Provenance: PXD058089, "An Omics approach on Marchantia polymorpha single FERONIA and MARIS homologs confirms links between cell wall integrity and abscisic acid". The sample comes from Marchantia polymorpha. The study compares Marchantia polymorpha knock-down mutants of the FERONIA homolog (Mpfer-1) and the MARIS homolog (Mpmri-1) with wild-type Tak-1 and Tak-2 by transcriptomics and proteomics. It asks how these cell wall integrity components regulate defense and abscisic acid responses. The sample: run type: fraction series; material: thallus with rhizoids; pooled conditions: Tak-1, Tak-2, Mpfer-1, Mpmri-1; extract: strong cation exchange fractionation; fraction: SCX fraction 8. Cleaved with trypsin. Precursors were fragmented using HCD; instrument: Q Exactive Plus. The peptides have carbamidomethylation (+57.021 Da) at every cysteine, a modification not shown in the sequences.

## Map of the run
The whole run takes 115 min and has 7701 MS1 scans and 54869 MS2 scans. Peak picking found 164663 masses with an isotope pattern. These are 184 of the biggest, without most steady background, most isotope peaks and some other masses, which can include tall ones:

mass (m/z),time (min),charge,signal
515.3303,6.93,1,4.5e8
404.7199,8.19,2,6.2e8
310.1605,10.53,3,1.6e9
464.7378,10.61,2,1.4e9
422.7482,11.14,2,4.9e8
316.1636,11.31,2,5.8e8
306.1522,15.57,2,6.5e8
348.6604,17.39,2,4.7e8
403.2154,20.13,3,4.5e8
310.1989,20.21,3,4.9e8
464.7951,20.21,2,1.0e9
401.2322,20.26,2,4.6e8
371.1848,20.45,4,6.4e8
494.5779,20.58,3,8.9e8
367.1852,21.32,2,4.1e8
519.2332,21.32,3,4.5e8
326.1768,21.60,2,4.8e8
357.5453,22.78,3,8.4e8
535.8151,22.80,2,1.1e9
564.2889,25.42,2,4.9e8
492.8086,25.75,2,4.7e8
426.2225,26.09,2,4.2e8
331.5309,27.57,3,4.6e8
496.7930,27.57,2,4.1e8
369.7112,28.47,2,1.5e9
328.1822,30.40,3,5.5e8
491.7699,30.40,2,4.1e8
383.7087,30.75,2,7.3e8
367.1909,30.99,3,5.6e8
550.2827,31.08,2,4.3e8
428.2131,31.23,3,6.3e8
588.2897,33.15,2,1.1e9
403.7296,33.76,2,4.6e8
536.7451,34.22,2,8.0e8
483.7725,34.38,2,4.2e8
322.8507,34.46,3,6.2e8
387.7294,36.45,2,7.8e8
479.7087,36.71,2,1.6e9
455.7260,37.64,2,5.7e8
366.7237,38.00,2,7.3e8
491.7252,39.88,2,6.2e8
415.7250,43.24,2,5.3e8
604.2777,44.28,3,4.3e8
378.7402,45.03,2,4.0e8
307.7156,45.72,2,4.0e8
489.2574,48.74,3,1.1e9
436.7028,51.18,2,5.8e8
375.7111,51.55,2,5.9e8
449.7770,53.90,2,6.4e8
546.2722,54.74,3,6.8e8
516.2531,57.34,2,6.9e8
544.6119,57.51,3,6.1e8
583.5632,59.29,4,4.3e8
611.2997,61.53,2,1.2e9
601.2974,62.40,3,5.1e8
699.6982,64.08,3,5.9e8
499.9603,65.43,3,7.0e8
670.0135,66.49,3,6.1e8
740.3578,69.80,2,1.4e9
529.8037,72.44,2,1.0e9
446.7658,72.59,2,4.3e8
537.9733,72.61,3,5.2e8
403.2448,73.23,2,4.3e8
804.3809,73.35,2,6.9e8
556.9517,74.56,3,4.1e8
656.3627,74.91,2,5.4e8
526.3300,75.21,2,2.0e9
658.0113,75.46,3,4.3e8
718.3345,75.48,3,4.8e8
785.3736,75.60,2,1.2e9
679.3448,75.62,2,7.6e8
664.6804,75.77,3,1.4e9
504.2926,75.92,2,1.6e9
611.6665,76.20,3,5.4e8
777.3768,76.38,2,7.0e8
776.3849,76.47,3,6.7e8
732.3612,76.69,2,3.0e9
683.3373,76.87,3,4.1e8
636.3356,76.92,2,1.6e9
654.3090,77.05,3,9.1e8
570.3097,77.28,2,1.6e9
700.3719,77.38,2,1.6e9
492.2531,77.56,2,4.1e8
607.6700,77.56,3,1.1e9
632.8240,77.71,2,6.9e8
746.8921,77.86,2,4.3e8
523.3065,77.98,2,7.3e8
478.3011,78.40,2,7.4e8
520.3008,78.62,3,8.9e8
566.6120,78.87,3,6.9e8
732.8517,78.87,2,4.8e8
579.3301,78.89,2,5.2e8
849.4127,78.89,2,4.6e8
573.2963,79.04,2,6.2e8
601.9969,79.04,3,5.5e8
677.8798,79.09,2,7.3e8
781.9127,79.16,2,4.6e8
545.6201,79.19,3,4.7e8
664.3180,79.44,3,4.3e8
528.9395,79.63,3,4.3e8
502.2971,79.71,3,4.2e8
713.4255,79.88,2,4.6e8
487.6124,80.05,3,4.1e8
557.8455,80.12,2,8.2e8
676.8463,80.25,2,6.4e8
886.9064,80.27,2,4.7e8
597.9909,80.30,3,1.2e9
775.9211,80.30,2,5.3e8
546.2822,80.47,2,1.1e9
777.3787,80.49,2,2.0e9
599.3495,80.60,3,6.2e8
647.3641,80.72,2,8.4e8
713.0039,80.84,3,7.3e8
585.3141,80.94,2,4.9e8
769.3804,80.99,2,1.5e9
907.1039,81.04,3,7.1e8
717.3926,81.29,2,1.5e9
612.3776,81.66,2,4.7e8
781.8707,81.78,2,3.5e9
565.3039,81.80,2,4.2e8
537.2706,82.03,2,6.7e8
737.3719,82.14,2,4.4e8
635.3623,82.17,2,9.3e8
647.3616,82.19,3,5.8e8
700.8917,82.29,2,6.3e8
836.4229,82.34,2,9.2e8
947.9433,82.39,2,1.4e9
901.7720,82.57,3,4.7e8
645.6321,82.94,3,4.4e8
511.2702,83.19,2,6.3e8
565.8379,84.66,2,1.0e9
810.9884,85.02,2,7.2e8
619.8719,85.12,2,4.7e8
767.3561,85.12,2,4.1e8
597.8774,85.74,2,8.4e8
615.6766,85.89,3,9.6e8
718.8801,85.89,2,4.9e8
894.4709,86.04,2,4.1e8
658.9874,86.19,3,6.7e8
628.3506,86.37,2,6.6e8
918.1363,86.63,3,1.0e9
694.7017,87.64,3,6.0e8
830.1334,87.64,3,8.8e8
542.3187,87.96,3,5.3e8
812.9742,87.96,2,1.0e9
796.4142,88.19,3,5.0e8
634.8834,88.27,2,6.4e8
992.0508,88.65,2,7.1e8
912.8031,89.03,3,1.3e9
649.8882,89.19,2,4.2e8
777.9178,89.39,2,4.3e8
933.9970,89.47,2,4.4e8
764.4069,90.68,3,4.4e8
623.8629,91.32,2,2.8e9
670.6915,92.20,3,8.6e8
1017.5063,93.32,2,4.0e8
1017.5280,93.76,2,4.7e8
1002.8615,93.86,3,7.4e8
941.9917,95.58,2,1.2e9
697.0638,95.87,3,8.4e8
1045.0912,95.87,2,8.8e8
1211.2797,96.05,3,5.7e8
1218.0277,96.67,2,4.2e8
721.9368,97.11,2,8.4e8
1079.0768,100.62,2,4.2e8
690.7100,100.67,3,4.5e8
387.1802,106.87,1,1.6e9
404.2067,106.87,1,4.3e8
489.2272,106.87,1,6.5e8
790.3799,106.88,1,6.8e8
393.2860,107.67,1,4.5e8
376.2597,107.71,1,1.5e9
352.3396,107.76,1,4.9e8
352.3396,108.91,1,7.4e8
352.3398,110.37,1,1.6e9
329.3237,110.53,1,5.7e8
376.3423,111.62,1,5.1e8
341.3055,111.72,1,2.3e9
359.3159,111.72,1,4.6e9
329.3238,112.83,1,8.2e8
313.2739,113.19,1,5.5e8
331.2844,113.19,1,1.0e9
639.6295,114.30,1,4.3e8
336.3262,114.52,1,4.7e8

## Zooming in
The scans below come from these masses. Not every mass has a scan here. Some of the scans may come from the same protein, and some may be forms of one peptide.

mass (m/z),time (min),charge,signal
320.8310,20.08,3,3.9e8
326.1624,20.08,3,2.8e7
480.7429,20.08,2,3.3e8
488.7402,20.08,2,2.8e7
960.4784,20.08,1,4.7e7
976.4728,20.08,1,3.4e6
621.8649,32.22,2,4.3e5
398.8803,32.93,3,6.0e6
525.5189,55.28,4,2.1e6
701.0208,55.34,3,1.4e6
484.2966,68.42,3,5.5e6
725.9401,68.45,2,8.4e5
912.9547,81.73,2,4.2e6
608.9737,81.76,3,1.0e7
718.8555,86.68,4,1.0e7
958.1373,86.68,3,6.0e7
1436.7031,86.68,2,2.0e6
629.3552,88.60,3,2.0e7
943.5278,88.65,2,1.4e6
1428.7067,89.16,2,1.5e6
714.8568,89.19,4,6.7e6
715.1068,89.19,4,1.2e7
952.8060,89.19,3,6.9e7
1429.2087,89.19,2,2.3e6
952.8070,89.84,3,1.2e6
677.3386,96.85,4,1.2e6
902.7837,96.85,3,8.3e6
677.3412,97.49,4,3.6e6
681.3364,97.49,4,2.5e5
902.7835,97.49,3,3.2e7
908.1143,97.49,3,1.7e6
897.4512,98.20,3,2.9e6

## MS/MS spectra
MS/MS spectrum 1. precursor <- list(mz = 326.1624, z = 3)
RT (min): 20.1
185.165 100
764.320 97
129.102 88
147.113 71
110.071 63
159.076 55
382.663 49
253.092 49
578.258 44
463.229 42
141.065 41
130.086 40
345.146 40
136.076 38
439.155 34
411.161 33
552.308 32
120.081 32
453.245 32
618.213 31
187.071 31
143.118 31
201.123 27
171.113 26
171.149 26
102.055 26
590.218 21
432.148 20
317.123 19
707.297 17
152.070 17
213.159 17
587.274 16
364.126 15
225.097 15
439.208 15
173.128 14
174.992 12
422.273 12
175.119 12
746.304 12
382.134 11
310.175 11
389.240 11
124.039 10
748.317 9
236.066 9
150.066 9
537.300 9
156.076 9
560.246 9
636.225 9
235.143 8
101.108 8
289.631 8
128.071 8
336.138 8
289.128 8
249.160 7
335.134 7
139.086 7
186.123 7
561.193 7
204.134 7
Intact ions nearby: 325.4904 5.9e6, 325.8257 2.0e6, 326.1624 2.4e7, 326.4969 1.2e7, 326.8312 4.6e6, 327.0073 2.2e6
Marked peaks: {"a2": 185.17, "y6": 764.32, "y1-H2O": 129.10, "y1": 147.11, "imm. H": 110.07, "int(GE-CO)": 159.08, "y6 2+": 382.66, "y4": 578.26, "y3": 463.23, "y1-NH3": 130.09, "y5-H2O 2+": 345.15, "imm. Y": 136.08, "int(GE)": 187.07, "int(LG-CO)": 143.12, "int(LG)": 171.11, "imm. E": 102.06, "int(DH(ox)Y)": 432.15, "int(H(ox)Y)": 317.12, "y5": 707.30, "b2": 213.16, "y7 2+": 439.21, "y6-H2O": 746.30, "y2": 310.18, "y4-H2O": 560.25, "imm. K": 101.11, "y4 2+": 289.63, "int(H(ox)Y-CO)": 289.13, "int(EDH(ox)Y)": 561.19}
Interpretation: VLGEDH(ox)YK 90%
Protein: ATP synthase subunit beta (AXG93_1502s1050, A0A176WFE7)

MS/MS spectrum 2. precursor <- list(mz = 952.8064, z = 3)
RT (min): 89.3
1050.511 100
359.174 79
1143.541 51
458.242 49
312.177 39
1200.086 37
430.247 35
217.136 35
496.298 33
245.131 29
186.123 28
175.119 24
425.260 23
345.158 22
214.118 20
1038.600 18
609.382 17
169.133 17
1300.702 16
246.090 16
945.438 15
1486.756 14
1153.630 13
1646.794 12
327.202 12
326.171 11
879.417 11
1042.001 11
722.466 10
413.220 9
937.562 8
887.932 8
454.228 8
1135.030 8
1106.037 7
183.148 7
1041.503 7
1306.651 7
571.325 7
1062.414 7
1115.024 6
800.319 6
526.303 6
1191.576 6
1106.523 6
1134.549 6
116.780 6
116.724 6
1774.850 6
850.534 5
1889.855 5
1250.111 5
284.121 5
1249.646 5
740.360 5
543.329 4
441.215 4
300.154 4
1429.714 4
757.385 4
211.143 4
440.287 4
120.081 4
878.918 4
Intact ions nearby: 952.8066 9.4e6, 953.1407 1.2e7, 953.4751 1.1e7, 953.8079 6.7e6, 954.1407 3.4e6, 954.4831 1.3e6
Marked peaks: {"y18 2+": 1050.51, "b3": 359.17, "y20 2+": 1143.54, "b4": 458.24, "y2": 312.18, "y21 2+": 1200.09, "a4": 430.25, "a2": 217.14, "y4": 496.30, "b2": 245.13, "int(NV-CO)": 186.12, "y1": 175.12, "y3": 425.26, "int(MNV)": 345.16, "int(NV)": 214.12, "y9": 1038.60, "y5": 609.38, "y11": 1300.70, "int(MN)": 246.09, "y16 2+": 945.44, "y13": 1486.76, "y10": 1153.63, "y14": 1646.79, "int(NVI)": 327.20, "int(PID)": 326.17, "y15-NH3 2+": 879.42, "y18-NH3 2+": 1042.00, "y6": 722.47, "y8": 937.56, "y15 2+": 887.93, "int(PIDQ)": 454.23, "y20-NH3 2+": 1135.03, "y19-H2O 2+": 1106.04, "int(PI-CO)": 183.15, "y18-H2O 2+": 1041.50, "y23 2+": 1306.65, "b5": 571.33, "y19 2+": 1115.02, "y21-NH3 2+": 1191.58, "y19-NH3 2+": 1106.52, "y15": 1774.85, "int(GEP)": 284.12, "b7-NH3": 740.36, "a5": 543.33, "b4-NH3": 441.22, "int(IGE)": 300.15, "b7": 757.39, "int(PI)": 211.14, "imm. F": 120.08, "y15-H2O 2+": 878.92}
Interpretation: IMNVIGEPIDQCGEFDTSQLLAIHR 99%
Protein: ATP synthase subunit beta (AXG93_1502s1050, A0A176WFE7)

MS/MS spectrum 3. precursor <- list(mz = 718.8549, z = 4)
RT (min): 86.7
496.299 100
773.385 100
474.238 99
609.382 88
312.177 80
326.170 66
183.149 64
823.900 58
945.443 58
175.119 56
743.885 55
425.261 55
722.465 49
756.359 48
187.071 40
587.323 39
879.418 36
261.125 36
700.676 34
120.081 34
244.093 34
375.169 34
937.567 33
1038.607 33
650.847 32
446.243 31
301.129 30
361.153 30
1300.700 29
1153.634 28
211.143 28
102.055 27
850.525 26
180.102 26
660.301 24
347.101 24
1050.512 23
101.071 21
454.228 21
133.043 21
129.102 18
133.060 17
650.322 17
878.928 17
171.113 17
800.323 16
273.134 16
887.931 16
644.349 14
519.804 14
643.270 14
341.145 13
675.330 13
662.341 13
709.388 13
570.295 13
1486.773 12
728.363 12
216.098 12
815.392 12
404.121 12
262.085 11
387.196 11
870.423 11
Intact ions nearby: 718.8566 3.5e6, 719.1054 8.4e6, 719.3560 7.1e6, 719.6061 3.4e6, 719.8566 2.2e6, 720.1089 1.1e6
Compared with scan 2, this peptide measures about 15.99 Da heavier. Shared peaks include that scan's y6, y9, y10, y11, y13, y15 2+, y16 2+ and y18 2+. Moved by the same mass: that scan's b2 to 261.13, b3 to 375.17, b4 to 474.24, b5 to 587.32, b7 to 773.39.
Marked peaks: {"y4": 496.30, "b7": 773.39, "b4": 474.24, "y5": 609.38, "y2": 312.18, "int(PID)": 326.17, "int(PI-CO)": 183.15, "y14 2+": 823.90, "y16 2+": 945.44, "y1": 175.12, "y13 2+": 743.89, "y3": 425.26, "y6": 722.47, "b7-NH3": 756.36, "int(GE)": 187.07, "b5": 587.32, "y15-NH3 2+": 879.42, "b2": 261.13, "y18 3+": 700.68, "imm. F": 120.08, "int(DQ)": 244.09, "b3": 375.17, "y9": 1038.61, "y11 2+": 650.85, "a4": 446.24, "int(M(ox)NV)": 361.15, "y11": 1300.70, "y10": 1153.63, "int(PI)": 211.14, "imm. E": 102.06, "y7": 850.53, "int(CGE)": 347.10, "y18 2+": 1050.51, "imm. Q": 101.07, "int(PIDQ)": 454.23, "imm. C(cam)": 133.04, "y15-H2O 2+": 878.93, "int(IG)": 171.11, "y15 2+": 887.93, "b6": 644.35, "y9 2+": 519.80, "b7-CH4SO": 709.39, "b5-NH3": 570.30, "y13": 1486.77, "int(SQ)": 216.10, "y14-NH3 2+": 815.39, "int(DQC)": 404.12, "int(M(ox)N)": 262.09}
Interpretation: IM(ox)NVIGEPIDQCGEFDTSQLLAIHR 99%
Protein: ATP synthase subunit beta (AXG93_1502s1050, A0A176WFE7)

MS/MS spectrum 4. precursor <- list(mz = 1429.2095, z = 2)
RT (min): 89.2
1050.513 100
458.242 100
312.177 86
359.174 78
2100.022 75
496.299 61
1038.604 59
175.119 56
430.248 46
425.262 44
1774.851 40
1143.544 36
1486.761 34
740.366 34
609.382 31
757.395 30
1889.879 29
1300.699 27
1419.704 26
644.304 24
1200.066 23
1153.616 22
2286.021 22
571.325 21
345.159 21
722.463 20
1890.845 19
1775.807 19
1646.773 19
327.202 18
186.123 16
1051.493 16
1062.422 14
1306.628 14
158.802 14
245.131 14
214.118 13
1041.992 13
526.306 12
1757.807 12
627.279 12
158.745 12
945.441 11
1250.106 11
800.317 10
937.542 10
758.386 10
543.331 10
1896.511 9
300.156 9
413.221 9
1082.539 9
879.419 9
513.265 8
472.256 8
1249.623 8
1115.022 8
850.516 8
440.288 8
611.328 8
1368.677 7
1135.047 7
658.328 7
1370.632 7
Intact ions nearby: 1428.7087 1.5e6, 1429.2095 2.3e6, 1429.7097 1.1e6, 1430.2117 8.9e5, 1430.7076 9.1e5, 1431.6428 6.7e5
Marked peaks: {"y18 2+": 1050.51, "b4": 458.24, "y2": 312.18, "b3": 359.17, "y18": 2100.02, "y4": 496.30, "y9": 1038.60, "y1": 175.12, "a4": 430.25, "y3": 425.26, "y15": 1774.85, "y20 2+": 1143.54, "y13": 1486.76, "b7-NH3": 740.37, "y5": 609.38, "b7": 757.40, "y16": 1889.88, "y11": 1300.70, "prec-H2O 2+": 1419.70, "y21 2+": 1200.07, "y10": 1153.62, "b5": 571.33, "int(MNV)": 345.16, "y6": 722.46, "y14": 1646.77, "int(NVI)": 327.20, "int(NV-CO)": 186.12, "y23 2+": 1306.63, "b2": 245.13, "int(NV)": 214.12, "y18-NH3 2+": 1041.99, "y15-NH3": 1757.81, "y16 2+": 945.44, "y8": 937.54, "a5": 543.33, "int(IGE)": 300.16, "b10": 1082.54, "y15-NH3 2+": 879.42, "y22 2+": 1249.62, "y19 2+": 1115.02, "y7": 850.52, "b6-NH3": 611.33, "b12": 1370.63}
Interpretation: IMNVIGEPIDQCGEFDTSQLLAIHR with an M+1 precursor 99%
Protein: ATP synthase subunit beta (AXG93_1502s1050, A0A176WFE7)

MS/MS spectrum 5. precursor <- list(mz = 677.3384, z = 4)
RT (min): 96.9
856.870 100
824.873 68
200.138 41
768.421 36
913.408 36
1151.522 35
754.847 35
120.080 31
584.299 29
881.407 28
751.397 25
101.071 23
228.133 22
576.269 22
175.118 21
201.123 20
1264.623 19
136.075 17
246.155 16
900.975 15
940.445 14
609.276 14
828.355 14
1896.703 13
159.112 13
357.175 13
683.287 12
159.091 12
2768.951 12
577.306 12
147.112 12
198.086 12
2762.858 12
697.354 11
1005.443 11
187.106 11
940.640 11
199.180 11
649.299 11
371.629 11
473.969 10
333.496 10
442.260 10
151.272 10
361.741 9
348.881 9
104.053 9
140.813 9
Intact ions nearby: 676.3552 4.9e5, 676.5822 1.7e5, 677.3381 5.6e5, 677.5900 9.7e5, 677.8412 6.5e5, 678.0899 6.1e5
Marked peaks: {"y15 2+": 856.87, "y15-CH4SO 2+": 824.87, "a2": 200.14, "b7": 768.42, "y16 2+": 913.41, "y10": 1151.52, "y13 2+": 754.85, "b5": 584.30, "y16-CH4SO 2+": 881.41, "b7-NH3": 751.40, "imm. Q": 101.07, "b2": 228.13, "y10 2+": 576.27, "y1": 175.12, "int(LS)": 201.12, "y11": 1264.62, "y2": 246.16, "y16 3+": 609.28, "y14 2+": 828.36, "int(LQD)": 357.18, "y5": 577.31, "imm. M": 104.05}
Interpretation: NLQDIIAILGM(ox)DELSEDDKMTVAR 99%
Protein: ATP synthase subunit beta (AXG93_1502s1050, A0A176WFE7)

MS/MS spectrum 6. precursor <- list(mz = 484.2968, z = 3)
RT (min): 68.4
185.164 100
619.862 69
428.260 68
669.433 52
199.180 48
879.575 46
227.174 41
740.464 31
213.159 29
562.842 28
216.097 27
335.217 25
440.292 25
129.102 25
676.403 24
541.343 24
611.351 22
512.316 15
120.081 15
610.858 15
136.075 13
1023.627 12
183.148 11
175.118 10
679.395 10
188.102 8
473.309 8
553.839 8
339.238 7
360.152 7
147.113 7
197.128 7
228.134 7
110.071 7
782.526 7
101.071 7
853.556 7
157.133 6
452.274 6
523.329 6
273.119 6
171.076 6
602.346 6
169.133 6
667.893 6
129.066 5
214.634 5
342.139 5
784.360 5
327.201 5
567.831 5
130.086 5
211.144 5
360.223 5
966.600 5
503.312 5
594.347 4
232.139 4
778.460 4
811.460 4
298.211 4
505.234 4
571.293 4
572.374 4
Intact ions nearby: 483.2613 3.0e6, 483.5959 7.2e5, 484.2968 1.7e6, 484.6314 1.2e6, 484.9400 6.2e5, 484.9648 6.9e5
Marked peaks: {"a2": 185.16, "y12 2+": 619.86, "y4": 428.26, "y6": 669.43, "y8": 879.58, "b2": 213.16, "y11 2+": 562.84, "int(NT)": 216.10, "y6 2+": 335.22, "y8 2+": 440.29, "y13 2+": 676.40, "y5": 541.34, "y12-NH3 2+": 611.35, "b10 2+": 512.32, "y12-H2O 2+": 610.86, "b10": 1023.63, "int(PI-CO)": 183.15, "y1": 175.12, "int(NT-CO)": 188.10, "y11-H2O 2+": 553.84, "int(PIK)": 339.24, "int(NTGS)": 360.15, "int(PV)": 197.13, "int(LN)": 228.13, "y7": 782.53, "int(NTG)": 273.12, "int(PV-CO)": 169.13, "y13-NH3 2+": 667.89, "y4 2+": 214.63, "b3": 327.20, "int(PI)": 211.14, "y9": 966.60, "b10-H2O 2+": 503.31, "y2": 232.14}
Interpretation: VLNTGSPIKIPVGR 99%
Protein: ATP synthase subunit beta (AXG93_1502s1050, A0A176WFE7)

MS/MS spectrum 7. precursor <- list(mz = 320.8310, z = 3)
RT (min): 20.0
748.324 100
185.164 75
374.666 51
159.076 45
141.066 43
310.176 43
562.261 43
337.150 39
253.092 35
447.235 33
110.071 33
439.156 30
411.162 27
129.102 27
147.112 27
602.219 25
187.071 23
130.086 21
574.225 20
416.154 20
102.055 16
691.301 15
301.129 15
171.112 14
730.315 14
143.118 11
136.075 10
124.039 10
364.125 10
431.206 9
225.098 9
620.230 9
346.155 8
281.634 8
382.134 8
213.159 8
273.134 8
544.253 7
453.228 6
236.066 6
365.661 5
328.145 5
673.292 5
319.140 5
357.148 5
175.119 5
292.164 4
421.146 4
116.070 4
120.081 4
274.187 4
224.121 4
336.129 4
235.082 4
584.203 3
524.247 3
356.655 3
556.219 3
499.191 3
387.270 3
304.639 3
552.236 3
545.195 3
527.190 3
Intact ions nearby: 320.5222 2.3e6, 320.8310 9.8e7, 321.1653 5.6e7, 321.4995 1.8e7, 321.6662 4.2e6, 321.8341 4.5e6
Against scan 1, this peptide measures about 15.99 Da lighter. Shared peaks include that scan's b2, y1 and y2. Moved by the same mass, divided by the ion's charge: that scan's y3 to 447.24, y4 to 562.26, y4 2+ to 281.63, y5 to 691.30, y6 to 748.32.
Marked peaks: {"y6": 748.32, "a2": 185.16, "y6 2+": 374.67, "int(GE-CO)": 159.08, "y2": 310.18, "y4": 562.26, "y5-H2O 2+": 337.15, "int(DH)": 253.09, "y3": 447.24, "imm. H": 110.07, "int(GEDH)": 439.16, "y1-H2O": 129.10, "y1": 147.11, "int(GE)": 187.07, "y1-NH3": 130.09, "int(DHY)": 416.15, "imm. E": 102.06, "y5": 691.30, "int(HY)": 301.13, "int(LG)": 171.11, "y6-H2O": 730.32, "int(LG-CO)": 143.12, "imm. Y": 136.08, "int(EDH-H2O)": 364.13, "y7 2+": 431.21, "int(DH-CO)": 225.10, "y5 2+": 346.16, "y4 2+": 281.63, "int(EDH)": 382.13, "b2": 213.16, "int(HY-CO)": 273.13, "y4-H2O": 544.25, "y6-H2O 2+": 365.66, "y5-H2O": 673.29, "y2-H2O": 292.16, "y3 2+": 224.12, "int(EDHY)": 545.20}
Interpretation: VLGEDHYK 99%
Protein: ATP synthase subunit beta (AXG93_1502s1050, A0A176WFE7)

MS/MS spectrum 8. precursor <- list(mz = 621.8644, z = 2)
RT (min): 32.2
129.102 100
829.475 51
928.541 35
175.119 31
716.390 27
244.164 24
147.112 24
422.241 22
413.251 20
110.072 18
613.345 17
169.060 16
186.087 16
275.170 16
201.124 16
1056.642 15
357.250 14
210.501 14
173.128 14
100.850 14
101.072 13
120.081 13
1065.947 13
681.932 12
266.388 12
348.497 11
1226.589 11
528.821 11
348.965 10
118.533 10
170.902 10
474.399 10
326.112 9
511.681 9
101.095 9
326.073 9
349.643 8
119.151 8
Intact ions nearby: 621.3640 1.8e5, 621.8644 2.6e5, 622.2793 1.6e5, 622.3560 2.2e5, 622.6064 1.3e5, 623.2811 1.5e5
Marked peaks: {"y1-H2O": 129.10, "y8": 829.48, "y9": 928.54, "y7": 716.39, "y1": 147.11, "b4": 413.25, "b2-NH3": 169.06, "b2": 186.09, "y10": 1056.64, "y3": 357.25, "imm. Q": 101.07, "y10 2+": 528.82}
Interpretation: GQKVLNTGSPIK with an M+1 precursor 99%
Protein: ATP synthase subunit beta (AXG93_1502s1050, A0A176WFE7)

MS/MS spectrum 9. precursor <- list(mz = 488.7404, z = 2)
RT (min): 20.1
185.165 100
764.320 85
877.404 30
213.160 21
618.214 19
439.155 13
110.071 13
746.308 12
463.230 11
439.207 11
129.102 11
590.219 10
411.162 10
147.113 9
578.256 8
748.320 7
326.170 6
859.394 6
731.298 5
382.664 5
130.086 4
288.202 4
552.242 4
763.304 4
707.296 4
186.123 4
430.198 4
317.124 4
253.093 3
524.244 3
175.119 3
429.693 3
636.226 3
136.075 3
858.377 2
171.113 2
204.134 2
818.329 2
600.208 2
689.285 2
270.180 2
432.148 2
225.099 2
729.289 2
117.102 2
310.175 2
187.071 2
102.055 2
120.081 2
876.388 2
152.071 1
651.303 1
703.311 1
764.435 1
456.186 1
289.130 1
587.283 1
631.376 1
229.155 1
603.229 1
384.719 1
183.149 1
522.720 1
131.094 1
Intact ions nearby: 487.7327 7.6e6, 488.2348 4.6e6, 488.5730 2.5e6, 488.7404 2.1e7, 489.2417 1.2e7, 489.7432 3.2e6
The same neutral mass as scan 1, in a different charge state and at about the same time. Shared peaks include scan 1's y1, y2, y3, y4, y5, y6, y6 2+ and y7 2+.
Marked peaks: {"a2": 185.17, "y6": 764.32, "y7": 877.40, "b2": 213.16, "imm. H": 110.07, "y6-H2O": 746.31, "y3": 463.23, "y7 2+": 439.21, "y1-H2O": 129.10, "y1": 147.11, "y4": 578.26, "y7-H2O": 859.39, "y6 2+": 382.66, "y1-NH3": 130.09, "y5": 707.30, "y7-H2O 2+": 430.20, "int(H(ox)Y)": 317.12, "imm. Y": 136.08, "int(LG)": 171.11, "y5-H2O": 689.29, "b3": 270.18, "int(DH(ox)Y)": 432.15, "y2": 310.18, "int(GE)": 187.07, "imm. E": 102.06, "int(H(ox)Y-CO)": 289.13}
Interpretation: VLGEDH(ox)YK 65%
Protein: ATP synthase subunit beta (AXG93_1502s1050, A0A176WFE7), if the peptide is right

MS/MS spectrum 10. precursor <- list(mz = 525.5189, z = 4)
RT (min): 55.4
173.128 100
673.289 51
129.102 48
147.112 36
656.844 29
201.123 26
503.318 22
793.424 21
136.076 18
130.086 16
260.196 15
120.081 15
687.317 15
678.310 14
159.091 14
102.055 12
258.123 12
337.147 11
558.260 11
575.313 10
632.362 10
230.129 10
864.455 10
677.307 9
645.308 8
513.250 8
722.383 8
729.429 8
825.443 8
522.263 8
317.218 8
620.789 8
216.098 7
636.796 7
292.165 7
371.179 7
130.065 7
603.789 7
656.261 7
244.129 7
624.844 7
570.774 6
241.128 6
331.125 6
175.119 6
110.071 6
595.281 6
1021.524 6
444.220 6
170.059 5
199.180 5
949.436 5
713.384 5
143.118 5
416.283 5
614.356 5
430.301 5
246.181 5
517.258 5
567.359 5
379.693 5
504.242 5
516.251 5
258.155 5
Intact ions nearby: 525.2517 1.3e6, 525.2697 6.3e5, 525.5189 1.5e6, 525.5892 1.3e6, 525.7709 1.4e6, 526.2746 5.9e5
Marked peaks: {"b6": 673.29, "y1-H2O": 129.10, "y1": 147.11, "y11 2+": 656.84, "y5": 503.32, "imm. Y": 136.08, "y1-NH3": 130.09, "y2": 260.20, "imm. E": 102.06, "b6 2+": 337.15, "b5": 558.26, "y10 2+": 575.31, "y6": 632.36, "b11 2+": 677.31, "b10 2+": 603.79, "b6-NH3": 656.26, "int(SGV)": 244.13, "y11-CH4SO 2+": 624.84, "b2-NH3": 241.13, "b10-NH3 2+": 595.28, "y9": 1021.52, "b4": 444.22, "b8": 949.44, "y12 2+": 713.38, "y4": 416.28, "y6-H2O": 614.36, "b2": 258.16}
Interpretation: TREGNDLYKEM(ox)IESGVIK with an M+1 precursor 99%
Protein: ATP synthase subunit beta (AXG93_1502s1050, A0A176WFE7)

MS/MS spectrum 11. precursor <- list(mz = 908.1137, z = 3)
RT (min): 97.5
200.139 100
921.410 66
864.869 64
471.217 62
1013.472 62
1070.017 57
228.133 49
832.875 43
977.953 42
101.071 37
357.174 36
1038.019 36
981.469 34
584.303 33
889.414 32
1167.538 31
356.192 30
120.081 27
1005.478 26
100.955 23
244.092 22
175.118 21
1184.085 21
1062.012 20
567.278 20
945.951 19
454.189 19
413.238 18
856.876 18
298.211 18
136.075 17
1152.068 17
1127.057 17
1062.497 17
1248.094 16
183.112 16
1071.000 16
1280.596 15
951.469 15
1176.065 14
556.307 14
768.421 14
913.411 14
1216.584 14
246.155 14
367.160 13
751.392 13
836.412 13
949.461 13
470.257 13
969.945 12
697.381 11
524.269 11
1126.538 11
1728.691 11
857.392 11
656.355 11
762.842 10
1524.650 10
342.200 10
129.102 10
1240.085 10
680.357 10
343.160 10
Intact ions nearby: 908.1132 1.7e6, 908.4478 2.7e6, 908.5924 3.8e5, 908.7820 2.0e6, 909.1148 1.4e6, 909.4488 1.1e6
Relative to scan 5, the neutral mass is about 15.99 Da heavier. The peaks in common include that scan's b2, b5, b7, y1 and y2. Shifted by that mass, divided by the ion's charge: scan 5's y10 to 1167.54, y11 to 1280.60, y13 2+ to 762.84, y15 2+ to 864.87, y16 2+ to 921.41.
Marked peaks: {"a2": 200.14, "y16 2+": 921.41, "y15 2+": 864.87, "b4": 471.22, "y18 2+": 1013.47, "y19 2+": 1070.02, "b2": 228.13, "y15-CH4SO 2+": 832.88, "y17 2+": 977.95, "imm. Q": 101.07, "int(LQD)": 357.17, "y19-CH4SO 2+": 1038.02, "y18-CH4SO 2+": 981.47, "b5": 584.30, "y16-CH4SO 2+": 889.41, "y10": 1167.54, "b3": 356.19, "int(QD)": 244.09, "y1": 175.12, "b5-NH3": 567.28, "y17-CH4SO 2+": 945.95, "b4-NH3": 454.19, "int(DIIA)": 413.24, "int(IIA)": 298.21, "y9-H2O": 1062.50, "y22 2+": 1248.09, "y11": 1280.60, "a5": 556.31, "b7": 768.42, "y2": 246.16, "b7-NH3": 751.39, "int(LQDI)": 470.26, "b6": 697.38, "y13 2+": 762.84, "int(DII)": 342.20, "b6-NH3": 680.36}
Interpretation: NLQDIIAILGM(ox)DELSEDDKM(ox)TVAR 99%
Protein: ATP synthase subunit beta (AXG93_1502s1050, A0A176WFE7)

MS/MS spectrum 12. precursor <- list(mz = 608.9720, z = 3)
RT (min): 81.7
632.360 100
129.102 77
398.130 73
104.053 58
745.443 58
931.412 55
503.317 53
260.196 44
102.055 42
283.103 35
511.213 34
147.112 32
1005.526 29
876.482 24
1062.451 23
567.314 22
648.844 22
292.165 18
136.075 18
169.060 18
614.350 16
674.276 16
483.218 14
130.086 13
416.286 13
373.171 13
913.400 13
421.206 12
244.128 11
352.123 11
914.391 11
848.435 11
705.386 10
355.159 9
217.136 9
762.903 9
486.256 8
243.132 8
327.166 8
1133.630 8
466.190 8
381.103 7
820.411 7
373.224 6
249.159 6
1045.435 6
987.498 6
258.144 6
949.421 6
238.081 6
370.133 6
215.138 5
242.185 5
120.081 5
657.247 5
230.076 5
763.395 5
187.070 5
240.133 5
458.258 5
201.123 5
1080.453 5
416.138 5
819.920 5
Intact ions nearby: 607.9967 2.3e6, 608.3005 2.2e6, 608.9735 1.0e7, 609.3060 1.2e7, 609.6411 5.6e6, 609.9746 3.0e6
Marked peaks: {"y6": 632.36, "y1-H2O": 129.10, "b4-H2O": 398.13, "imm. M": 104.05, "y7": 745.44, "b8-H2O": 931.41, "y5": 503.32, "y2": 260.20, "a1": 102.06, "b3-H2O": 283.10, "b5-H2O": 511.21, "y1": 147.11, "y9": 1005.53, "y8": 876.48, "b9-H2O": 1062.45, "y10 2+": 567.31, "y11 2+": 648.84, "int(YK)": 292.17, "imm. Y": 136.08, "b2-H2O": 169.06, "y6-H2O": 614.35, "b6-H2O": 674.28, "y1-NH3": 130.09, "y4": 416.29, "int(ESGV)": 373.17, "int(YKE)": 421.21, "int(SGV)": 244.13, "y15 2+": 848.44, "y12 2+": 705.39, "y13 2+": 762.90, "int(IE)": 243.13, "y10": 1133.63, "y7 2+": 373.22, "int(KE)": 258.14, "b8": 949.42, "int(IE-CO)": 215.14, "y2-H2O": 242.19, "int(ND)": 230.08, "b2": 187.07, "int(KE-H2O)": 240.13, "b9": 1080.45, "b4": 416.14, "y14 2+": 819.92}
Interpretation: EGNDLYKEMIESGVIK 99%
Protein: ATP synthase subunit beta (AXG93_1502s1050, A0A176WFE7)

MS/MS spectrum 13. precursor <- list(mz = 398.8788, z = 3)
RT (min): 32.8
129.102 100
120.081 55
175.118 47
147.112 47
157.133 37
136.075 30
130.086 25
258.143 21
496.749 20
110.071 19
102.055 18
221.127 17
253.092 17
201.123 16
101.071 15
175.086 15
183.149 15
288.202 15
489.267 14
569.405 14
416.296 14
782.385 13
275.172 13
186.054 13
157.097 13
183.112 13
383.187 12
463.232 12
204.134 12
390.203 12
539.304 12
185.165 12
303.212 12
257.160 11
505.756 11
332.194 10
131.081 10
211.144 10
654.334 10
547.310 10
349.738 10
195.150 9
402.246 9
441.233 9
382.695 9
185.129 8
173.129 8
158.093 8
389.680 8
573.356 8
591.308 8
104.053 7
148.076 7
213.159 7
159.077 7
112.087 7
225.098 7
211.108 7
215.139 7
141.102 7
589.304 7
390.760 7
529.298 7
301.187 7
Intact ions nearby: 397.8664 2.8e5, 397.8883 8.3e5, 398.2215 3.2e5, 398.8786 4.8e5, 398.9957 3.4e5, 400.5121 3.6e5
Marked peaks: {"y1": 175.12, "a2": 157.13, "y8-H2O 2+": 496.75, "imm. H": 110.07, "imm. E": 102.06, "imm. Q": 101.07, "y2": 288.20, "y6": 782.39, "y6-NH3 2+": 383.19, "y4": 539.30, "y8 2+": 505.76, "y5": 654.33, "y3": 402.25, "y7 2+": 441.23, "y6-H2O 2+": 382.70, "b2": 185.13, "y1-NH3": 158.09, "imm. R-NH3": 112.09}
Interpretation: ALEVQDHNIR 99%
Protein: ATP synthase subunit beta (AXG93_1502s1050, A0A176WFE7)

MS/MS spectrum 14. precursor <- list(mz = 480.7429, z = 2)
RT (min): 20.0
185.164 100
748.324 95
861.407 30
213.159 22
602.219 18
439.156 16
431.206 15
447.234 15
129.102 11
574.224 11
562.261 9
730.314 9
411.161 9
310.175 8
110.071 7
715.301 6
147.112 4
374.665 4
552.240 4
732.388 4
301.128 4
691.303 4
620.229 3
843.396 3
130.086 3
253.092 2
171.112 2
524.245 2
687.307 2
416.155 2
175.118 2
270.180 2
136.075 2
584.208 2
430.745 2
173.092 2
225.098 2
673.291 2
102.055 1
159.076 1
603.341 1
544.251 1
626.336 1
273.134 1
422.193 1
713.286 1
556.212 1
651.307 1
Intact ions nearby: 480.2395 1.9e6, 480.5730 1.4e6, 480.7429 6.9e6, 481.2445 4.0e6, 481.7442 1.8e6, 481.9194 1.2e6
Same neutral mass as scan 7, in a different charge state and at about the same time. Recurring here: scan 7's y1, y2, y3, y4, y5, y6, y6 2+ and y7 2+.
Marked peaks: {"a2": 185.16, "y6": 748.32, "y7": 861.41, "b2": 213.16, "int(GEDH)": 439.16, "y7 2+": 431.21, "y3": 447.23, "y1-H2O": 129.10, "y4": 562.26, "y6-H2O": 730.31, "y2": 310.18, "imm. H": 110.07, "y1": 147.11, "y6 2+": 374.67, "int(HY)": 301.13, "y5": 691.30, "y7-H2O": 843.40, "y1-NH3": 130.09, "int(DH)": 253.09, "int(LG)": 171.11, "int(DHY)": 416.16, "b3": 270.18, "imm. Y": 136.08, "int(DH-CO)": 225.10, "y5-H2O": 673.29, "imm. E": 102.06, "y4-H2O": 544.25, "int(HY-CO)": 273.13, "b6": 651.31}
Interpretation: VLGEDHYK 99%
Protein: ATP synthase subunit beta (AXG93_1502s1050, A0A176WFE7)

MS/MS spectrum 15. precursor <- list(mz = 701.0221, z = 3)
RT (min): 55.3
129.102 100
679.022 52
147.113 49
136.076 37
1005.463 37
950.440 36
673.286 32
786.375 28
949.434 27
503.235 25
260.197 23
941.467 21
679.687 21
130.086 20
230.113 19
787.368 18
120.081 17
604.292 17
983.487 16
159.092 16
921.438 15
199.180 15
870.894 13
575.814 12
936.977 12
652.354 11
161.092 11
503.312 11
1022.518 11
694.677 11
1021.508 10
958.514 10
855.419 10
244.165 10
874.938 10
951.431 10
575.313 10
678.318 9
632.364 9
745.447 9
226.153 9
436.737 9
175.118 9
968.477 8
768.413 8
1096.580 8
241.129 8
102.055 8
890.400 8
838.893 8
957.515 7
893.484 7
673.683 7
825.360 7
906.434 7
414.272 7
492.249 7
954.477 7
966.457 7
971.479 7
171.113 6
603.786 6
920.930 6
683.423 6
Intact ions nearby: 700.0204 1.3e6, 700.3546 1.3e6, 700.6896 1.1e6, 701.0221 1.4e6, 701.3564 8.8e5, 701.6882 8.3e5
Marked peaks: {"y1-H2O": 129.10, "y1": 147.11, "imm. Y": 136.08, "b8 isotope": 950.44, "b6": 673.29, "b7": 786.38, "b8": 949.43, "y2": 260.20, "y1-NH3": 130.09, "b10 2+ isotope": 604.29, "a8": 921.44, "y10 2+ isotope": 575.81, "y5": 503.31, "y9 isotope": 1022.52, "y9": 1021.51, "y10 2+": 575.31, "y6": 632.36, "y7": 745.45, "b2-NH3": 241.13, "imm. E": 102.06, "b10 2+": 603.79}
Interpretation: TREGNDLYKEM(ox)IESGVIK with an M+3 precursor 99%
Protein: ATP synthase subunit beta (AXG93_1502s1050, A0A176WFE7)

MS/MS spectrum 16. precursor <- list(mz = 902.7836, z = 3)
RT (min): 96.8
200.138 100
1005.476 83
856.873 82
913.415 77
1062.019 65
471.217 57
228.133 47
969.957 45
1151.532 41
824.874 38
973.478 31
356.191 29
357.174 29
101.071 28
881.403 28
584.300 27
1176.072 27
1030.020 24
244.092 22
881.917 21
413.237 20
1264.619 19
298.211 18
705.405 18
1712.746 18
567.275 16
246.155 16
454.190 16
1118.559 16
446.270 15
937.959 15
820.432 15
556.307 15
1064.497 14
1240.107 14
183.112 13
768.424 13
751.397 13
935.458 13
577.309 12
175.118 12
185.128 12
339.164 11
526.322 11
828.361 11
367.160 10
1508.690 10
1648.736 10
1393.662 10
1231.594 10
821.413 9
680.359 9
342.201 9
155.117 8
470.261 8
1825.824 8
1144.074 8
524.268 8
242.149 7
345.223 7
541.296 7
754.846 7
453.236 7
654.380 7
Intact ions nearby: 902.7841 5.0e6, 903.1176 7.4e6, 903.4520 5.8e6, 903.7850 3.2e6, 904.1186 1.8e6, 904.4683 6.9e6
The same neutral mass as scan 5, at another charge and at about the same time. Shared peaks include that scan's y2, y5, y10, y11, y13 2+, y14 2+, y15 2+ and y16 2+.
Marked peaks: {"a2": 200.14, "y18 2+": 1005.48, "y15 2+": 856.87, "y16 2+": 913.42, "y19 2+": 1062.02, "b4": 471.22, "b2": 228.13, "y17 2+": 969.96, "y10": 1151.53, "y15-CH4SO 2+": 824.87, "y18-CH4SO 2+": 973.48, "b3": 356.19, "int(LQD)": 357.17, "imm. Q": 101.07, "b5": 584.30, "y21 2+": 1176.07, "y19-CH4SO 2+": 1030.02, "int(QD)": 244.09, "int(DIIA)": 413.24, "y11": 1264.62, "int(IIA)": 298.21, "y6": 705.41, "y15": 1712.75, "b5-NH3": 567.28, "y2": 246.16, "b4-NH3": 454.19, "y20 2+": 1118.56, "y4": 446.27, "y17-CH4SO 2+": 937.96, "y7": 820.43, "a5": 556.31, "y9": 1064.50, "y22 2+": 1240.11, "b7": 768.42, "b7-NH3": 751.40, "y8": 935.46, "y5": 577.31, "y1": 175.12, "int(IA)": 185.13, "b3-NH3": 339.16, "y14 2+": 828.36, "y13": 1508.69, "y15-CH4SO": 1648.74, "y12": 1393.66, "y22-NH3 2+": 1231.59, "b6-NH3": 680.36, "int(DII)": 342.20, "int(LQDI)": 470.26, "y16": 1825.82, "y21-CH4SO 2+": 1144.07, "int(LQ)": 242.15, "y3": 345.22, "y13 2+": 754.85}
Interpretation: NLQDIIAILGM(ox)DELSEDDKMTVAR 99%
Protein: ATP synthase subunit beta (AXG93_1502s1050, A0A176WFE7)

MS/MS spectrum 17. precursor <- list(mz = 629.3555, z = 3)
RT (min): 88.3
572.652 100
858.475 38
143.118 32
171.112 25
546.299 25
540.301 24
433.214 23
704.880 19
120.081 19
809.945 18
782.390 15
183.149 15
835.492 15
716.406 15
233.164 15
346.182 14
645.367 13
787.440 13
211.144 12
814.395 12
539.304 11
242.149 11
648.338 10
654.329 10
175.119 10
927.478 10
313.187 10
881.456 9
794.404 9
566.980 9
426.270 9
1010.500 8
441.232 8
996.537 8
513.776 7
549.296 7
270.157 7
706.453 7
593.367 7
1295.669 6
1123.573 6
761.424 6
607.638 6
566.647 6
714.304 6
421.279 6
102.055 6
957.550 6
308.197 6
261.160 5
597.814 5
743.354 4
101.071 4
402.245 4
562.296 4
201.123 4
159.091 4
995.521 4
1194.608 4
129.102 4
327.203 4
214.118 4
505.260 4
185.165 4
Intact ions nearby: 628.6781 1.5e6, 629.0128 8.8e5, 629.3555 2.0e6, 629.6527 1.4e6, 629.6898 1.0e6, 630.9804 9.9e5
Compared with scan 13, this peptide measures about 691.43 Da heavier. The peaks in common include that scan's y1, y3, y4, y5, y6 and y7 2+.
Marked peaks: {"y15 3+": 572.65, "y15 2+": 858.48, "a2": 143.12, "b2": 171.11, "y14 3+": 540.30, "y12 2+": 704.88, "y14 2+": 809.95, "y6": 782.39, "y4": 539.30, "y11 2+": 648.34, "y5": 654.33, "y1": 175.12, "y7": 881.46, "y8": 1010.50, "y7 2+": 441.23, "y4 2+": 270.16, "int(PPILTA)": 593.37, "y11": 1295.67, "y13 2+": 761.42, "int(LPPI)": 421.28, "imm. E": 102.06, "int(LPP)": 308.20, "y10 2+": 597.81, "imm. Q": 101.07, "y3": 402.25, "y9 2+": 562.30}
Interpretation: GLPPILTALEVQDHNIR 99%
Protein: ATP synthase subunit beta (AXG93_1502s1050, A0A176WFE7)

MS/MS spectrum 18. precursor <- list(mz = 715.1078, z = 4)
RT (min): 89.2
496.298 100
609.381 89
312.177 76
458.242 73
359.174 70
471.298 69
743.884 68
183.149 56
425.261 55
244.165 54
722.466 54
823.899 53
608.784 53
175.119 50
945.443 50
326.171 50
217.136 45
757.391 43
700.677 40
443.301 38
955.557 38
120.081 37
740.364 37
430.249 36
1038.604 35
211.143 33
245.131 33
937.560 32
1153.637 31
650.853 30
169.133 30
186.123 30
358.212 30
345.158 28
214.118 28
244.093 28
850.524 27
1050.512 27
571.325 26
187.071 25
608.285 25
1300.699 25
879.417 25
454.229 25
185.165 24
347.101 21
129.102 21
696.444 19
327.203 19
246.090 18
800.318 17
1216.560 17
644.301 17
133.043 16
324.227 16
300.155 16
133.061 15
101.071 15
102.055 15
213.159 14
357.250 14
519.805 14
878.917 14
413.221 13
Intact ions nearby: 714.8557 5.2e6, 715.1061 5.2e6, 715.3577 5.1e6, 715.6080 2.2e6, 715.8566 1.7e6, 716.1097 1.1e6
Marked peaks: {"y4": 496.30, "y5": 609.38, "y2": 312.18, "b4": 458.24, "b3": 359.17, "y13 2+": 743.88, "int(PI-CO)": 183.15, "y3": 425.26, "y6": 722.47, "y14 2+": 823.90, "y1": 175.12, "y16 2+": 945.44, "int(PID)": 326.17, "a2": 217.14, "b7": 757.39, "y18 3+": 700.68, "imm. F": 120.08, "b7-NH3": 740.36, "a4": 430.25, "y9": 1038.60, "int(PI)": 211.14, "b2": 245.13, "y8": 937.56, "y10": 1153.64, "y11 2+": 650.85, "int(NV-CO)": 186.12, "int(MNV)": 345.16, "int(NV)": 214.12, "int(DQ)": 244.09, "y7": 850.52, "y18 2+": 1050.51, "b5": 571.33, "int(GE)": 187.07, "y11": 1300.70, "y15-NH3 2+": 879.42, "int(PIDQ)": 454.23, "int(VI-CO)": 185.17, "int(CGE)": 347.10, "int(NVI)": 327.20, "int(MN)": 246.09, "imm. C(cam)": 133.04, "int(IGE)": 300.16, "imm. Q": 101.07, "imm. E": 102.06, "int(VI)": 213.16, "y9 2+": 519.81, "y15-H2O 2+": 878.92}
Interpretation: IMNVIGEPIDQCGEFDTSQLLAIHR with an M+1 precursor 99%
Protein: ATP synthase subunit beta (AXG93_1502s1050, A0A176WFE7)

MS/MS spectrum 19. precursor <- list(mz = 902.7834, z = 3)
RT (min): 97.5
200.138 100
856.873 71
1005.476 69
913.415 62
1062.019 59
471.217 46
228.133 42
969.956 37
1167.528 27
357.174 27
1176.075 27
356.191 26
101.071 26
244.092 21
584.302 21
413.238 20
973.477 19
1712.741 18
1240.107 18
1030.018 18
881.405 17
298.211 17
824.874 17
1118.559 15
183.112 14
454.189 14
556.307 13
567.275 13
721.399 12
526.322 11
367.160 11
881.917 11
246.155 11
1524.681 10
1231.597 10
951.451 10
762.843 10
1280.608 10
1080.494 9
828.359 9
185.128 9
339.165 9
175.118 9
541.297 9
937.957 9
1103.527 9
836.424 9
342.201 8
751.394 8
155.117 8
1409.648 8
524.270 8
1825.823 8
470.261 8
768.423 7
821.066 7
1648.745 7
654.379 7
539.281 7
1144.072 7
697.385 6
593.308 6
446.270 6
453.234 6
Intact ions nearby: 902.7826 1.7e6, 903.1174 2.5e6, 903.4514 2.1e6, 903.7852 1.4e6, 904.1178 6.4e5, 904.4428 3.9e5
Same precursor as scan 16. A modification may sit on another residue here, which would move the fragments between the two sites. The peaks in common include that scan's y16, y16 2+, y17 2+, y18 2+, y19 2+, y20 2+, y21 2+ and y22 2+.
Marked peaks: {"a2": 200.14, "y15 2+": 856.87, "y18 2+": 1005.48, "y16 2+": 913.42, "y19 2+": 1062.02, "b4": 471.22, "b2": 228.13, "y17 2+": 969.96, "y10": 1167.53, "int(LQD)": 357.17, "y21 2+": 1176.08, "b3": 356.19, "imm. Q": 101.07, "int(QD)": 244.09, "b5": 584.30, "int(DIIA)": 413.24, "y18-CH4SO 2+": 973.48, "y15": 1712.74, "y22 2+": 1240.11, "y19-CH4SO 2+": 1030.02, "int(IIA)": 298.21, "y15-CH4SO 2+": 824.87, "y20 2+": 1118.56, "b4-NH3": 454.19, "a5": 556.31, "b5-NH3": 567.28, "y6": 721.40, "y2": 246.16, "y13": 1524.68, "y22-NH3 2+": 1231.60, "y8": 951.45, "y13 2+": 762.84, "y11": 1280.61, "y9": 1080.49, "y14 2+": 828.36, "int(IA)": 185.13, "b3-NH3": 339.17, "y1": 175.12, "y17-CH4SO 2+": 937.96, "y10-CH4SO": 1103.53, "y7": 836.42, "int(DII)": 342.20, "b7-NH3": 751.39, "y12": 1409.65, "y16": 1825.82, "int(LQDI)": 470.26, "b7": 768.42, "y15-CH4SO": 1648.75, "y21-CH4SO 2+": 1144.07, "b6": 697.39, "y5": 593.31, "y4": 446.27}
Interpretation: NLQDIIAILGMDELSEDDKM(ox)TVAR 99%
Protein: ATP synthase subunit beta (AXG93_1502s1050, A0A176WFE7)

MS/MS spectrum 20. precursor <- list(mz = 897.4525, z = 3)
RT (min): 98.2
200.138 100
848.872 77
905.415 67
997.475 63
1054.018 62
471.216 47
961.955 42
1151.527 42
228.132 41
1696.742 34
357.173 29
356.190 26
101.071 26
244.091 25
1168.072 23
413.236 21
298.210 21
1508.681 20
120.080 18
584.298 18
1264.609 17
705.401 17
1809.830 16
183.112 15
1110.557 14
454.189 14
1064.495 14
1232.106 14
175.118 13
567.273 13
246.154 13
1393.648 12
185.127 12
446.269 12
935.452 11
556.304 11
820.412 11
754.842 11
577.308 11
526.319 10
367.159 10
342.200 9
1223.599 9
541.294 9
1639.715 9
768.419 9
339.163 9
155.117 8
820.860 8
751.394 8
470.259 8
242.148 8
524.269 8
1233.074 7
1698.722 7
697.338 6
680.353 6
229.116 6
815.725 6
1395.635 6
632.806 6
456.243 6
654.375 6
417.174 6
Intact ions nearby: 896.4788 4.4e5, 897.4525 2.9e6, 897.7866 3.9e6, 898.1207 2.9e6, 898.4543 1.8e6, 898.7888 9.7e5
Compared with scan 5, this peptide measures about 15.99 Da lighter. The peaks in common include scan 5's b5, b7, y1, y2, y5, y10, y11 and y13 2+. Moved by the same mass, divided by the ion's charge: that scan's y15 2+ to 848.87, y16 2+ to 905.42.
Marked peaks: {"a2": 200.14, "y15 2+": 848.87, "y16 2+": 905.42, "y18 2+": 997.48, "y19 2+": 1054.02, "b4": 471.22, "y17 2+": 961.96, "y10": 1151.53, "b2": 228.13, "y15": 1696.74, "int(LQD)": 357.17, "b3": 356.19, "imm. Q": 101.07, "int(QD)": 244.09, "y21 2+": 1168.07, "int(DIIA)": 413.24, "int(IIA)": 298.21, "y13": 1508.68, "b5": 584.30, "y11": 1264.61, "y6": 705.40, "y16": 1809.83, "y20 2+": 1110.56, "b4-NH3": 454.19, "y9": 1064.50, "y22 2+": 1232.11, "y1": 175.12, "b5-NH3": 567.27, "y2": 246.15, "y12": 1393.65, "int(IA)": 185.13, "y4": 446.27, "y8": 935.45, "a5": 556.30, "y13 2+": 754.84, "y5": 577.31, "int(DII)": 342.20, "y14": 1639.72, "b7": 768.42, "b3-NH3": 339.16, "b7-NH3": 751.39, "int(LQDI)": 470.26, "int(LQ)": 242.15, "b6-NH3": 680.35, "int(DI)": 229.12, "y11 2+": 632.81, "int(LGMD)": 417.17}
Interpretation: NLQDIIAILGMDELSEDDKMTVAR 99%
Protein: ATP synthase subunit beta (AXG93_1502s1050, A0A176WFE7)

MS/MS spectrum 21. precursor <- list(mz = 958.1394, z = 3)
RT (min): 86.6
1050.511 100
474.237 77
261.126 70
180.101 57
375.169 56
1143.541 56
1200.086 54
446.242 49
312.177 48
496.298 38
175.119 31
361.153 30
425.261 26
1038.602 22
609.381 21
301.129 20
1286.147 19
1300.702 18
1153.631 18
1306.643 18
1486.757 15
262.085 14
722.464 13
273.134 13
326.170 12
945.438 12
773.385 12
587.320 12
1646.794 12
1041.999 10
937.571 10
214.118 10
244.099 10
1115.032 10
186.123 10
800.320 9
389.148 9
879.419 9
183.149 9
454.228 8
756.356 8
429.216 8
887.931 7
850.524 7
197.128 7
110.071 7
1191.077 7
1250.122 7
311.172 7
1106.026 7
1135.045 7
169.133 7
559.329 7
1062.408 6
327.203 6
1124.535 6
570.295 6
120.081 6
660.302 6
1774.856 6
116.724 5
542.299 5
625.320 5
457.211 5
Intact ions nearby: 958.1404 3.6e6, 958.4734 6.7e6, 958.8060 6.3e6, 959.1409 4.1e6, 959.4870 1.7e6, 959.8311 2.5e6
Same neutral mass as scan 3, in a different charge state and at about the same time. The peaks in common include that scan's y7, y9, y10, y11, y13, y15 2+, y16 2+ and y18 2+.
Marked peaks: {"y18 2+": 1050.51, "b4": 474.24, "b2": 261.13, "b3": 375.17, "y20 2+": 1143.54, "y21 2+": 1200.09, "a4": 446.24, "y2": 312.18, "y4": 496.30, "y1": 175.12, "int(M(ox)NV)": 361.15, "y3": 425.26, "y9": 1038.60, "y5": 609.38, "y11": 1300.70, "y10": 1153.63, "y23 2+": 1306.64, "y13": 1486.76, "int(M(ox)N)": 262.09, "y6": 722.46, "int(PID)": 326.17, "y16 2+": 945.44, "b7": 773.39, "b5": 587.32, "y14": 1646.79, "y18-NH3 2+": 1042.00, "int(NV)": 214.12, "y19 2+": 1115.03, "int(NV-CO)": 186.12, "y15-NH3 2+": 879.42, "int(PIDQ)": 454.23, "b7-NH3": 756.36, "y15 2+": 887.93, "y7": 850.52, "b2-CH4SO": 197.13, "imm. H": 110.07, "y21-H2O 2+": 1191.08, "b3-CH4SO": 311.17, "y19-H2O 2+": 1106.03, "a5": 559.33, "int(NVI)": 327.20, "b5-NH3": 570.30, "imm. F": 120.08, "y15": 1774.86, "b4-NH3": 457.21}
Interpretation: IM(ox)NVIGEPIDQCGEFDTSQLLAIHR 99%
Protein: ATP synthase subunit beta (AXG93_1502s1050, A0A176WFE7)

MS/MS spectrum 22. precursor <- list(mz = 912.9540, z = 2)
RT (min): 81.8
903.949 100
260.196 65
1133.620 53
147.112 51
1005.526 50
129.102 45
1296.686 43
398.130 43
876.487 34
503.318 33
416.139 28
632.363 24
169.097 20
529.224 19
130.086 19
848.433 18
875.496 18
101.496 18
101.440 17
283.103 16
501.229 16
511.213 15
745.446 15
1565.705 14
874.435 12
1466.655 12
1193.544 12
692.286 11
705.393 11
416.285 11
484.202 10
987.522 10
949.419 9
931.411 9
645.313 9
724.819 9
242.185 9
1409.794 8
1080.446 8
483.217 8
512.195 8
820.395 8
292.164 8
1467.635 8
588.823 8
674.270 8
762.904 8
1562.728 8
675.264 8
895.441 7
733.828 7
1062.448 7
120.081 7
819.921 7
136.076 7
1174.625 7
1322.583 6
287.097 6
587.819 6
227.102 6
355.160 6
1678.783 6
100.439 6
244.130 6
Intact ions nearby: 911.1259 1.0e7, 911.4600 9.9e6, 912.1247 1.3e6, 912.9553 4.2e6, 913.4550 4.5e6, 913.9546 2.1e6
The same neutral mass as scan 12, in a different charge state and at about the same time. Shared peaks include scan 12's y7, y8, y9, y10, y12 2+, y13 2+, y14 2+ and y15 2+.
Marked peaks: {"prec-H2O 2+": 903.95, "y2": 260.20, "y10": 1133.62, "y1": 147.11, "y9": 1005.53, "y1-H2O": 129.10, "y11": 1296.69, "b4-H2O": 398.13, "y8": 876.49, "y5": 503.32, "b4": 416.14, "y6": 632.36, "b5": 529.22, "y1-NH3": 130.09, "y15 2+": 848.43, "b3-H2O": 283.10, "a5": 501.23, "b5-H2O": 511.21, "y7": 745.45, "b14": 1565.71, "b13": 1466.66, "b10": 1193.54, "b6": 692.29, "y12 2+": 705.39, "y4": 416.29, "y9-H2O": 987.52, "b8": 949.42, "b8-H2O": 931.41, "b13-H2O 2+": 724.82, "y2-H2O": 242.19, "y12": 1409.79, "b9": 1080.45, "b5-NH3": 512.20, "b7": 820.40, "int(YK)": 292.16, "b6-H2O": 674.27, "y13 2+": 762.90, "b6-NH3": 675.26, "b13 2+": 733.83, "b9-H2O": 1062.45, "y14 2+": 819.92, "imm. Y": 136.08, "b11": 1322.58, "int(GND)": 287.10, "b15": 1678.78, "int(SGV)": 244.13}
Interpretation: EGNDLYKEMIESGVIK 99%
Protein: ATP synthase subunit beta (AXG93_1502s1050, A0A176WFE7)

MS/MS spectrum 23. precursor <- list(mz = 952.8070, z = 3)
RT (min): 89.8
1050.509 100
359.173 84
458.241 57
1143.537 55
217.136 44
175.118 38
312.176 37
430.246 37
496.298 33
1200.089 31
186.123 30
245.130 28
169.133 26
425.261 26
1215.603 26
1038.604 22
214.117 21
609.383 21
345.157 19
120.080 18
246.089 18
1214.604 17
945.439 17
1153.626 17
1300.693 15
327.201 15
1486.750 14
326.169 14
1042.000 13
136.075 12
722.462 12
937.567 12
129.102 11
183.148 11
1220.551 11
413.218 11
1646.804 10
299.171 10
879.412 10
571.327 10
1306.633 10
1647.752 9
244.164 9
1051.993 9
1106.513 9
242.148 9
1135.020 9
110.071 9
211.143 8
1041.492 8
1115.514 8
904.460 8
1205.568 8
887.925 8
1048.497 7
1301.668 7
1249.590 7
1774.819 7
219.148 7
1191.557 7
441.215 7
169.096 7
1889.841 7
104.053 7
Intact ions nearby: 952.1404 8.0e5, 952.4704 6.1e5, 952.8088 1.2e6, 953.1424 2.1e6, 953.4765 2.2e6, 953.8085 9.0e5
The same precursor as scan 2. The peaks in common include that scan's y13, y14, y15 2+, y16 2+, y18 2+, y20 2+, y21 2+ and y23 2+.
Marked peaks: {"y18 2+": 1050.51, "b3": 359.17, "b4": 458.24, "y20 2+": 1143.54, "a2": 217.14, "y1": 175.12, "y2": 312.18, "a4": 430.25, "y4": 496.30, "y21 2+": 1200.09, "int(NV-CO)": 186.12, "b2": 245.13, "y3": 425.26, "y9": 1038.60, "int(NV)": 214.12, "y5": 609.38, "int(MNV)": 345.16, "imm. F": 120.08, "int(MN)": 246.09, "y16 2+": 945.44, "y10": 1153.63, "y11": 1300.69, "int(NVI)": 327.20, "y13": 1486.75, "int(PID)": 326.17, "y18-NH3 2+": 1042.00, "y6": 722.46, "int(PI-CO)": 183.15, "y14": 1646.80, "y15-NH3 2+": 879.41, "b5": 571.33, "y23 2+": 1306.63, "y19-NH3 2+": 1106.51, "int(QL)": 242.15, "y20-NH3 2+": 1135.02, "imm. H": 110.07, "int(PI)": 211.14, "y18-H2O 2+": 1041.49, "y15 2+": 887.93, "y21-NH3 2+": 1191.56, "b4-NH3": 441.22, "imm. M": 104.05}
Interpretation: IMNVIGEPIDQCGEFDTSQLLAIHR 99%
Protein: ATP synthase subunit beta (AXG93_1502s1050, A0A176WFE7)

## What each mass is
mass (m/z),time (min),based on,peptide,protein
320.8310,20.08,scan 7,VLGEDHYK,ATP synthase subunit beta (A0A176WFE7)
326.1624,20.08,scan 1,VLGEDH(ox)YK,ATP synthase subunit beta (A0A176WFE7)
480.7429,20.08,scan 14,VLGEDHYK,ATP synthase subunit beta (A0A176WFE7)
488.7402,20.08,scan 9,VLGEDH(ox)YK (uncertain),"ATP synthase subunit beta (A0A176WFE7), if the peptide is right"
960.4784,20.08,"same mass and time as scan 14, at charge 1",VLGEDHYK,ATP synthase subunit beta (A0A176WFE7)
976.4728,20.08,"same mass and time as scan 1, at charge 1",VLGEDH(ox)YK,ATP synthase subunit beta (A0A176WFE7)
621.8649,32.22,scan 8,GQKVLNTGSPIK with an M+1 precursor,ATP synthase subunit beta (A0A176WFE7)
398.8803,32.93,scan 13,ALEVQDHNIR,ATP synthase subunit beta (A0A176WFE7)
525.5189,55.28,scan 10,TREGNDLYKEM(ox)IESGVIK with an M+1 precursor,ATP synthase subunit beta (A0A176WFE7)
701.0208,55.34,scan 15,TREGNDLYKEM(ox)IESGVIK with an M+3 precursor,ATP synthase subunit beta (A0A176WFE7)
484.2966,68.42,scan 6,VLNTGSPIKIPVGR,ATP synthase subunit beta (A0A176WFE7)
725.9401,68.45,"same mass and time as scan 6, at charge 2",VLNTGSPIKIPVGR,ATP synthase subunit beta (A0A176WFE7)
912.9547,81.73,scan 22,EGNDLYKEMIESGVIK,ATP synthase subunit beta (A0A176WFE7)
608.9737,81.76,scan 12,EGNDLYKEMIESGVIK,ATP synthase subunit beta (A0A176WFE7)
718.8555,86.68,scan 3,IM(ox)NVIGEPIDQCGEFDTSQLLAIHR,ATP synthase subunit beta (A0A176WFE7)
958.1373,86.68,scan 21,IM(ox)NVIGEPIDQCGEFDTSQLLAIHR,ATP synthase subunit beta (A0A176WFE7)
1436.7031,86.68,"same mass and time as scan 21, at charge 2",IM(ox)NVIGEPIDQCGEFDTSQLLAIHR,ATP synthase subunit beta (A0A176WFE7)
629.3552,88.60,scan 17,GLPPILTALEVQDHNIR,ATP synthase subunit beta (A0A176WFE7)
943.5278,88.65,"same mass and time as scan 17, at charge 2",GLPPILTALEVQDHNIR,ATP synthase subunit beta (A0A176WFE7)
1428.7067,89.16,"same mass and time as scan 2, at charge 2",IMNVIGEPIDQCGEFDTSQLLAIHR,ATP synthase subunit beta (A0A176WFE7)
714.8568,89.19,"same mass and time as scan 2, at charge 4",IMNVIGEPIDQCGEFDTSQLLAIHR,ATP synthase subunit beta (A0A176WFE7)
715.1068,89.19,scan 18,IMNVIGEPIDQCGEFDTSQLLAIHR with an M+1 precursor,ATP synthase subunit beta (A0A176WFE7)
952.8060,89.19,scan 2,IMNVIGEPIDQCGEFDTSQLLAIHR,ATP synthase subunit beta (A0A176WFE7)
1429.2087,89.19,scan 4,IMNVIGEPIDQCGEFDTSQLLAIHR with an M+1 precursor,ATP synthase subunit beta (A0A176WFE7)
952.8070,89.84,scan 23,IMNVIGEPIDQCGEFDTSQLLAIHR,ATP synthase subunit beta (A0A176WFE7)
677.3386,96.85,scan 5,NLQDIIAILGM(ox)DELSEDDKMTVAR,ATP synthase subunit beta (A0A176WFE7)
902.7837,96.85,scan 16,NLQDIIAILGM(ox)DELSEDDKMTVAR,ATP synthase subunit beta (A0A176WFE7)
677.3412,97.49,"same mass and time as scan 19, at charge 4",NLQDIIAILGMDELSEDDKM(ox)TVAR,ATP synthase subunit beta (A0A176WFE7)
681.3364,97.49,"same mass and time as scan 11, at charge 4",NLQDIIAILGM(ox)DELSEDDKM(ox)TVAR,ATP synthase subunit beta (A0A176WFE7)
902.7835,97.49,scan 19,NLQDIIAILGMDELSEDDKM(ox)TVAR,ATP synthase subunit beta (A0A176WFE7)
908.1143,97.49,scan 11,NLQDIIAILGM(ox)DELSEDDKM(ox)TVAR,ATP synthase subunit beta (A0A176WFE7)
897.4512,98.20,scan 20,NLQDIIAILGMDELSEDDKMTVAR,ATP synthase subunit beta (A0A176WFE7)

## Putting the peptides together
- Scans 1, 2, 3, 4, 5, 6, 7, 8, 10, 11, 12, 13, 14, 15, 16, 17, 18, 19, 20, 21, 22 and 23: 9 peptides of ATP synthase subunit beta (AXG93_1502s1050, A0A176WFE7). These scans cover residues 107-123, 151-167, 173-197, 269-286, 443-450 and 464-487 of its 562 residues. Scan 9 may belong here too.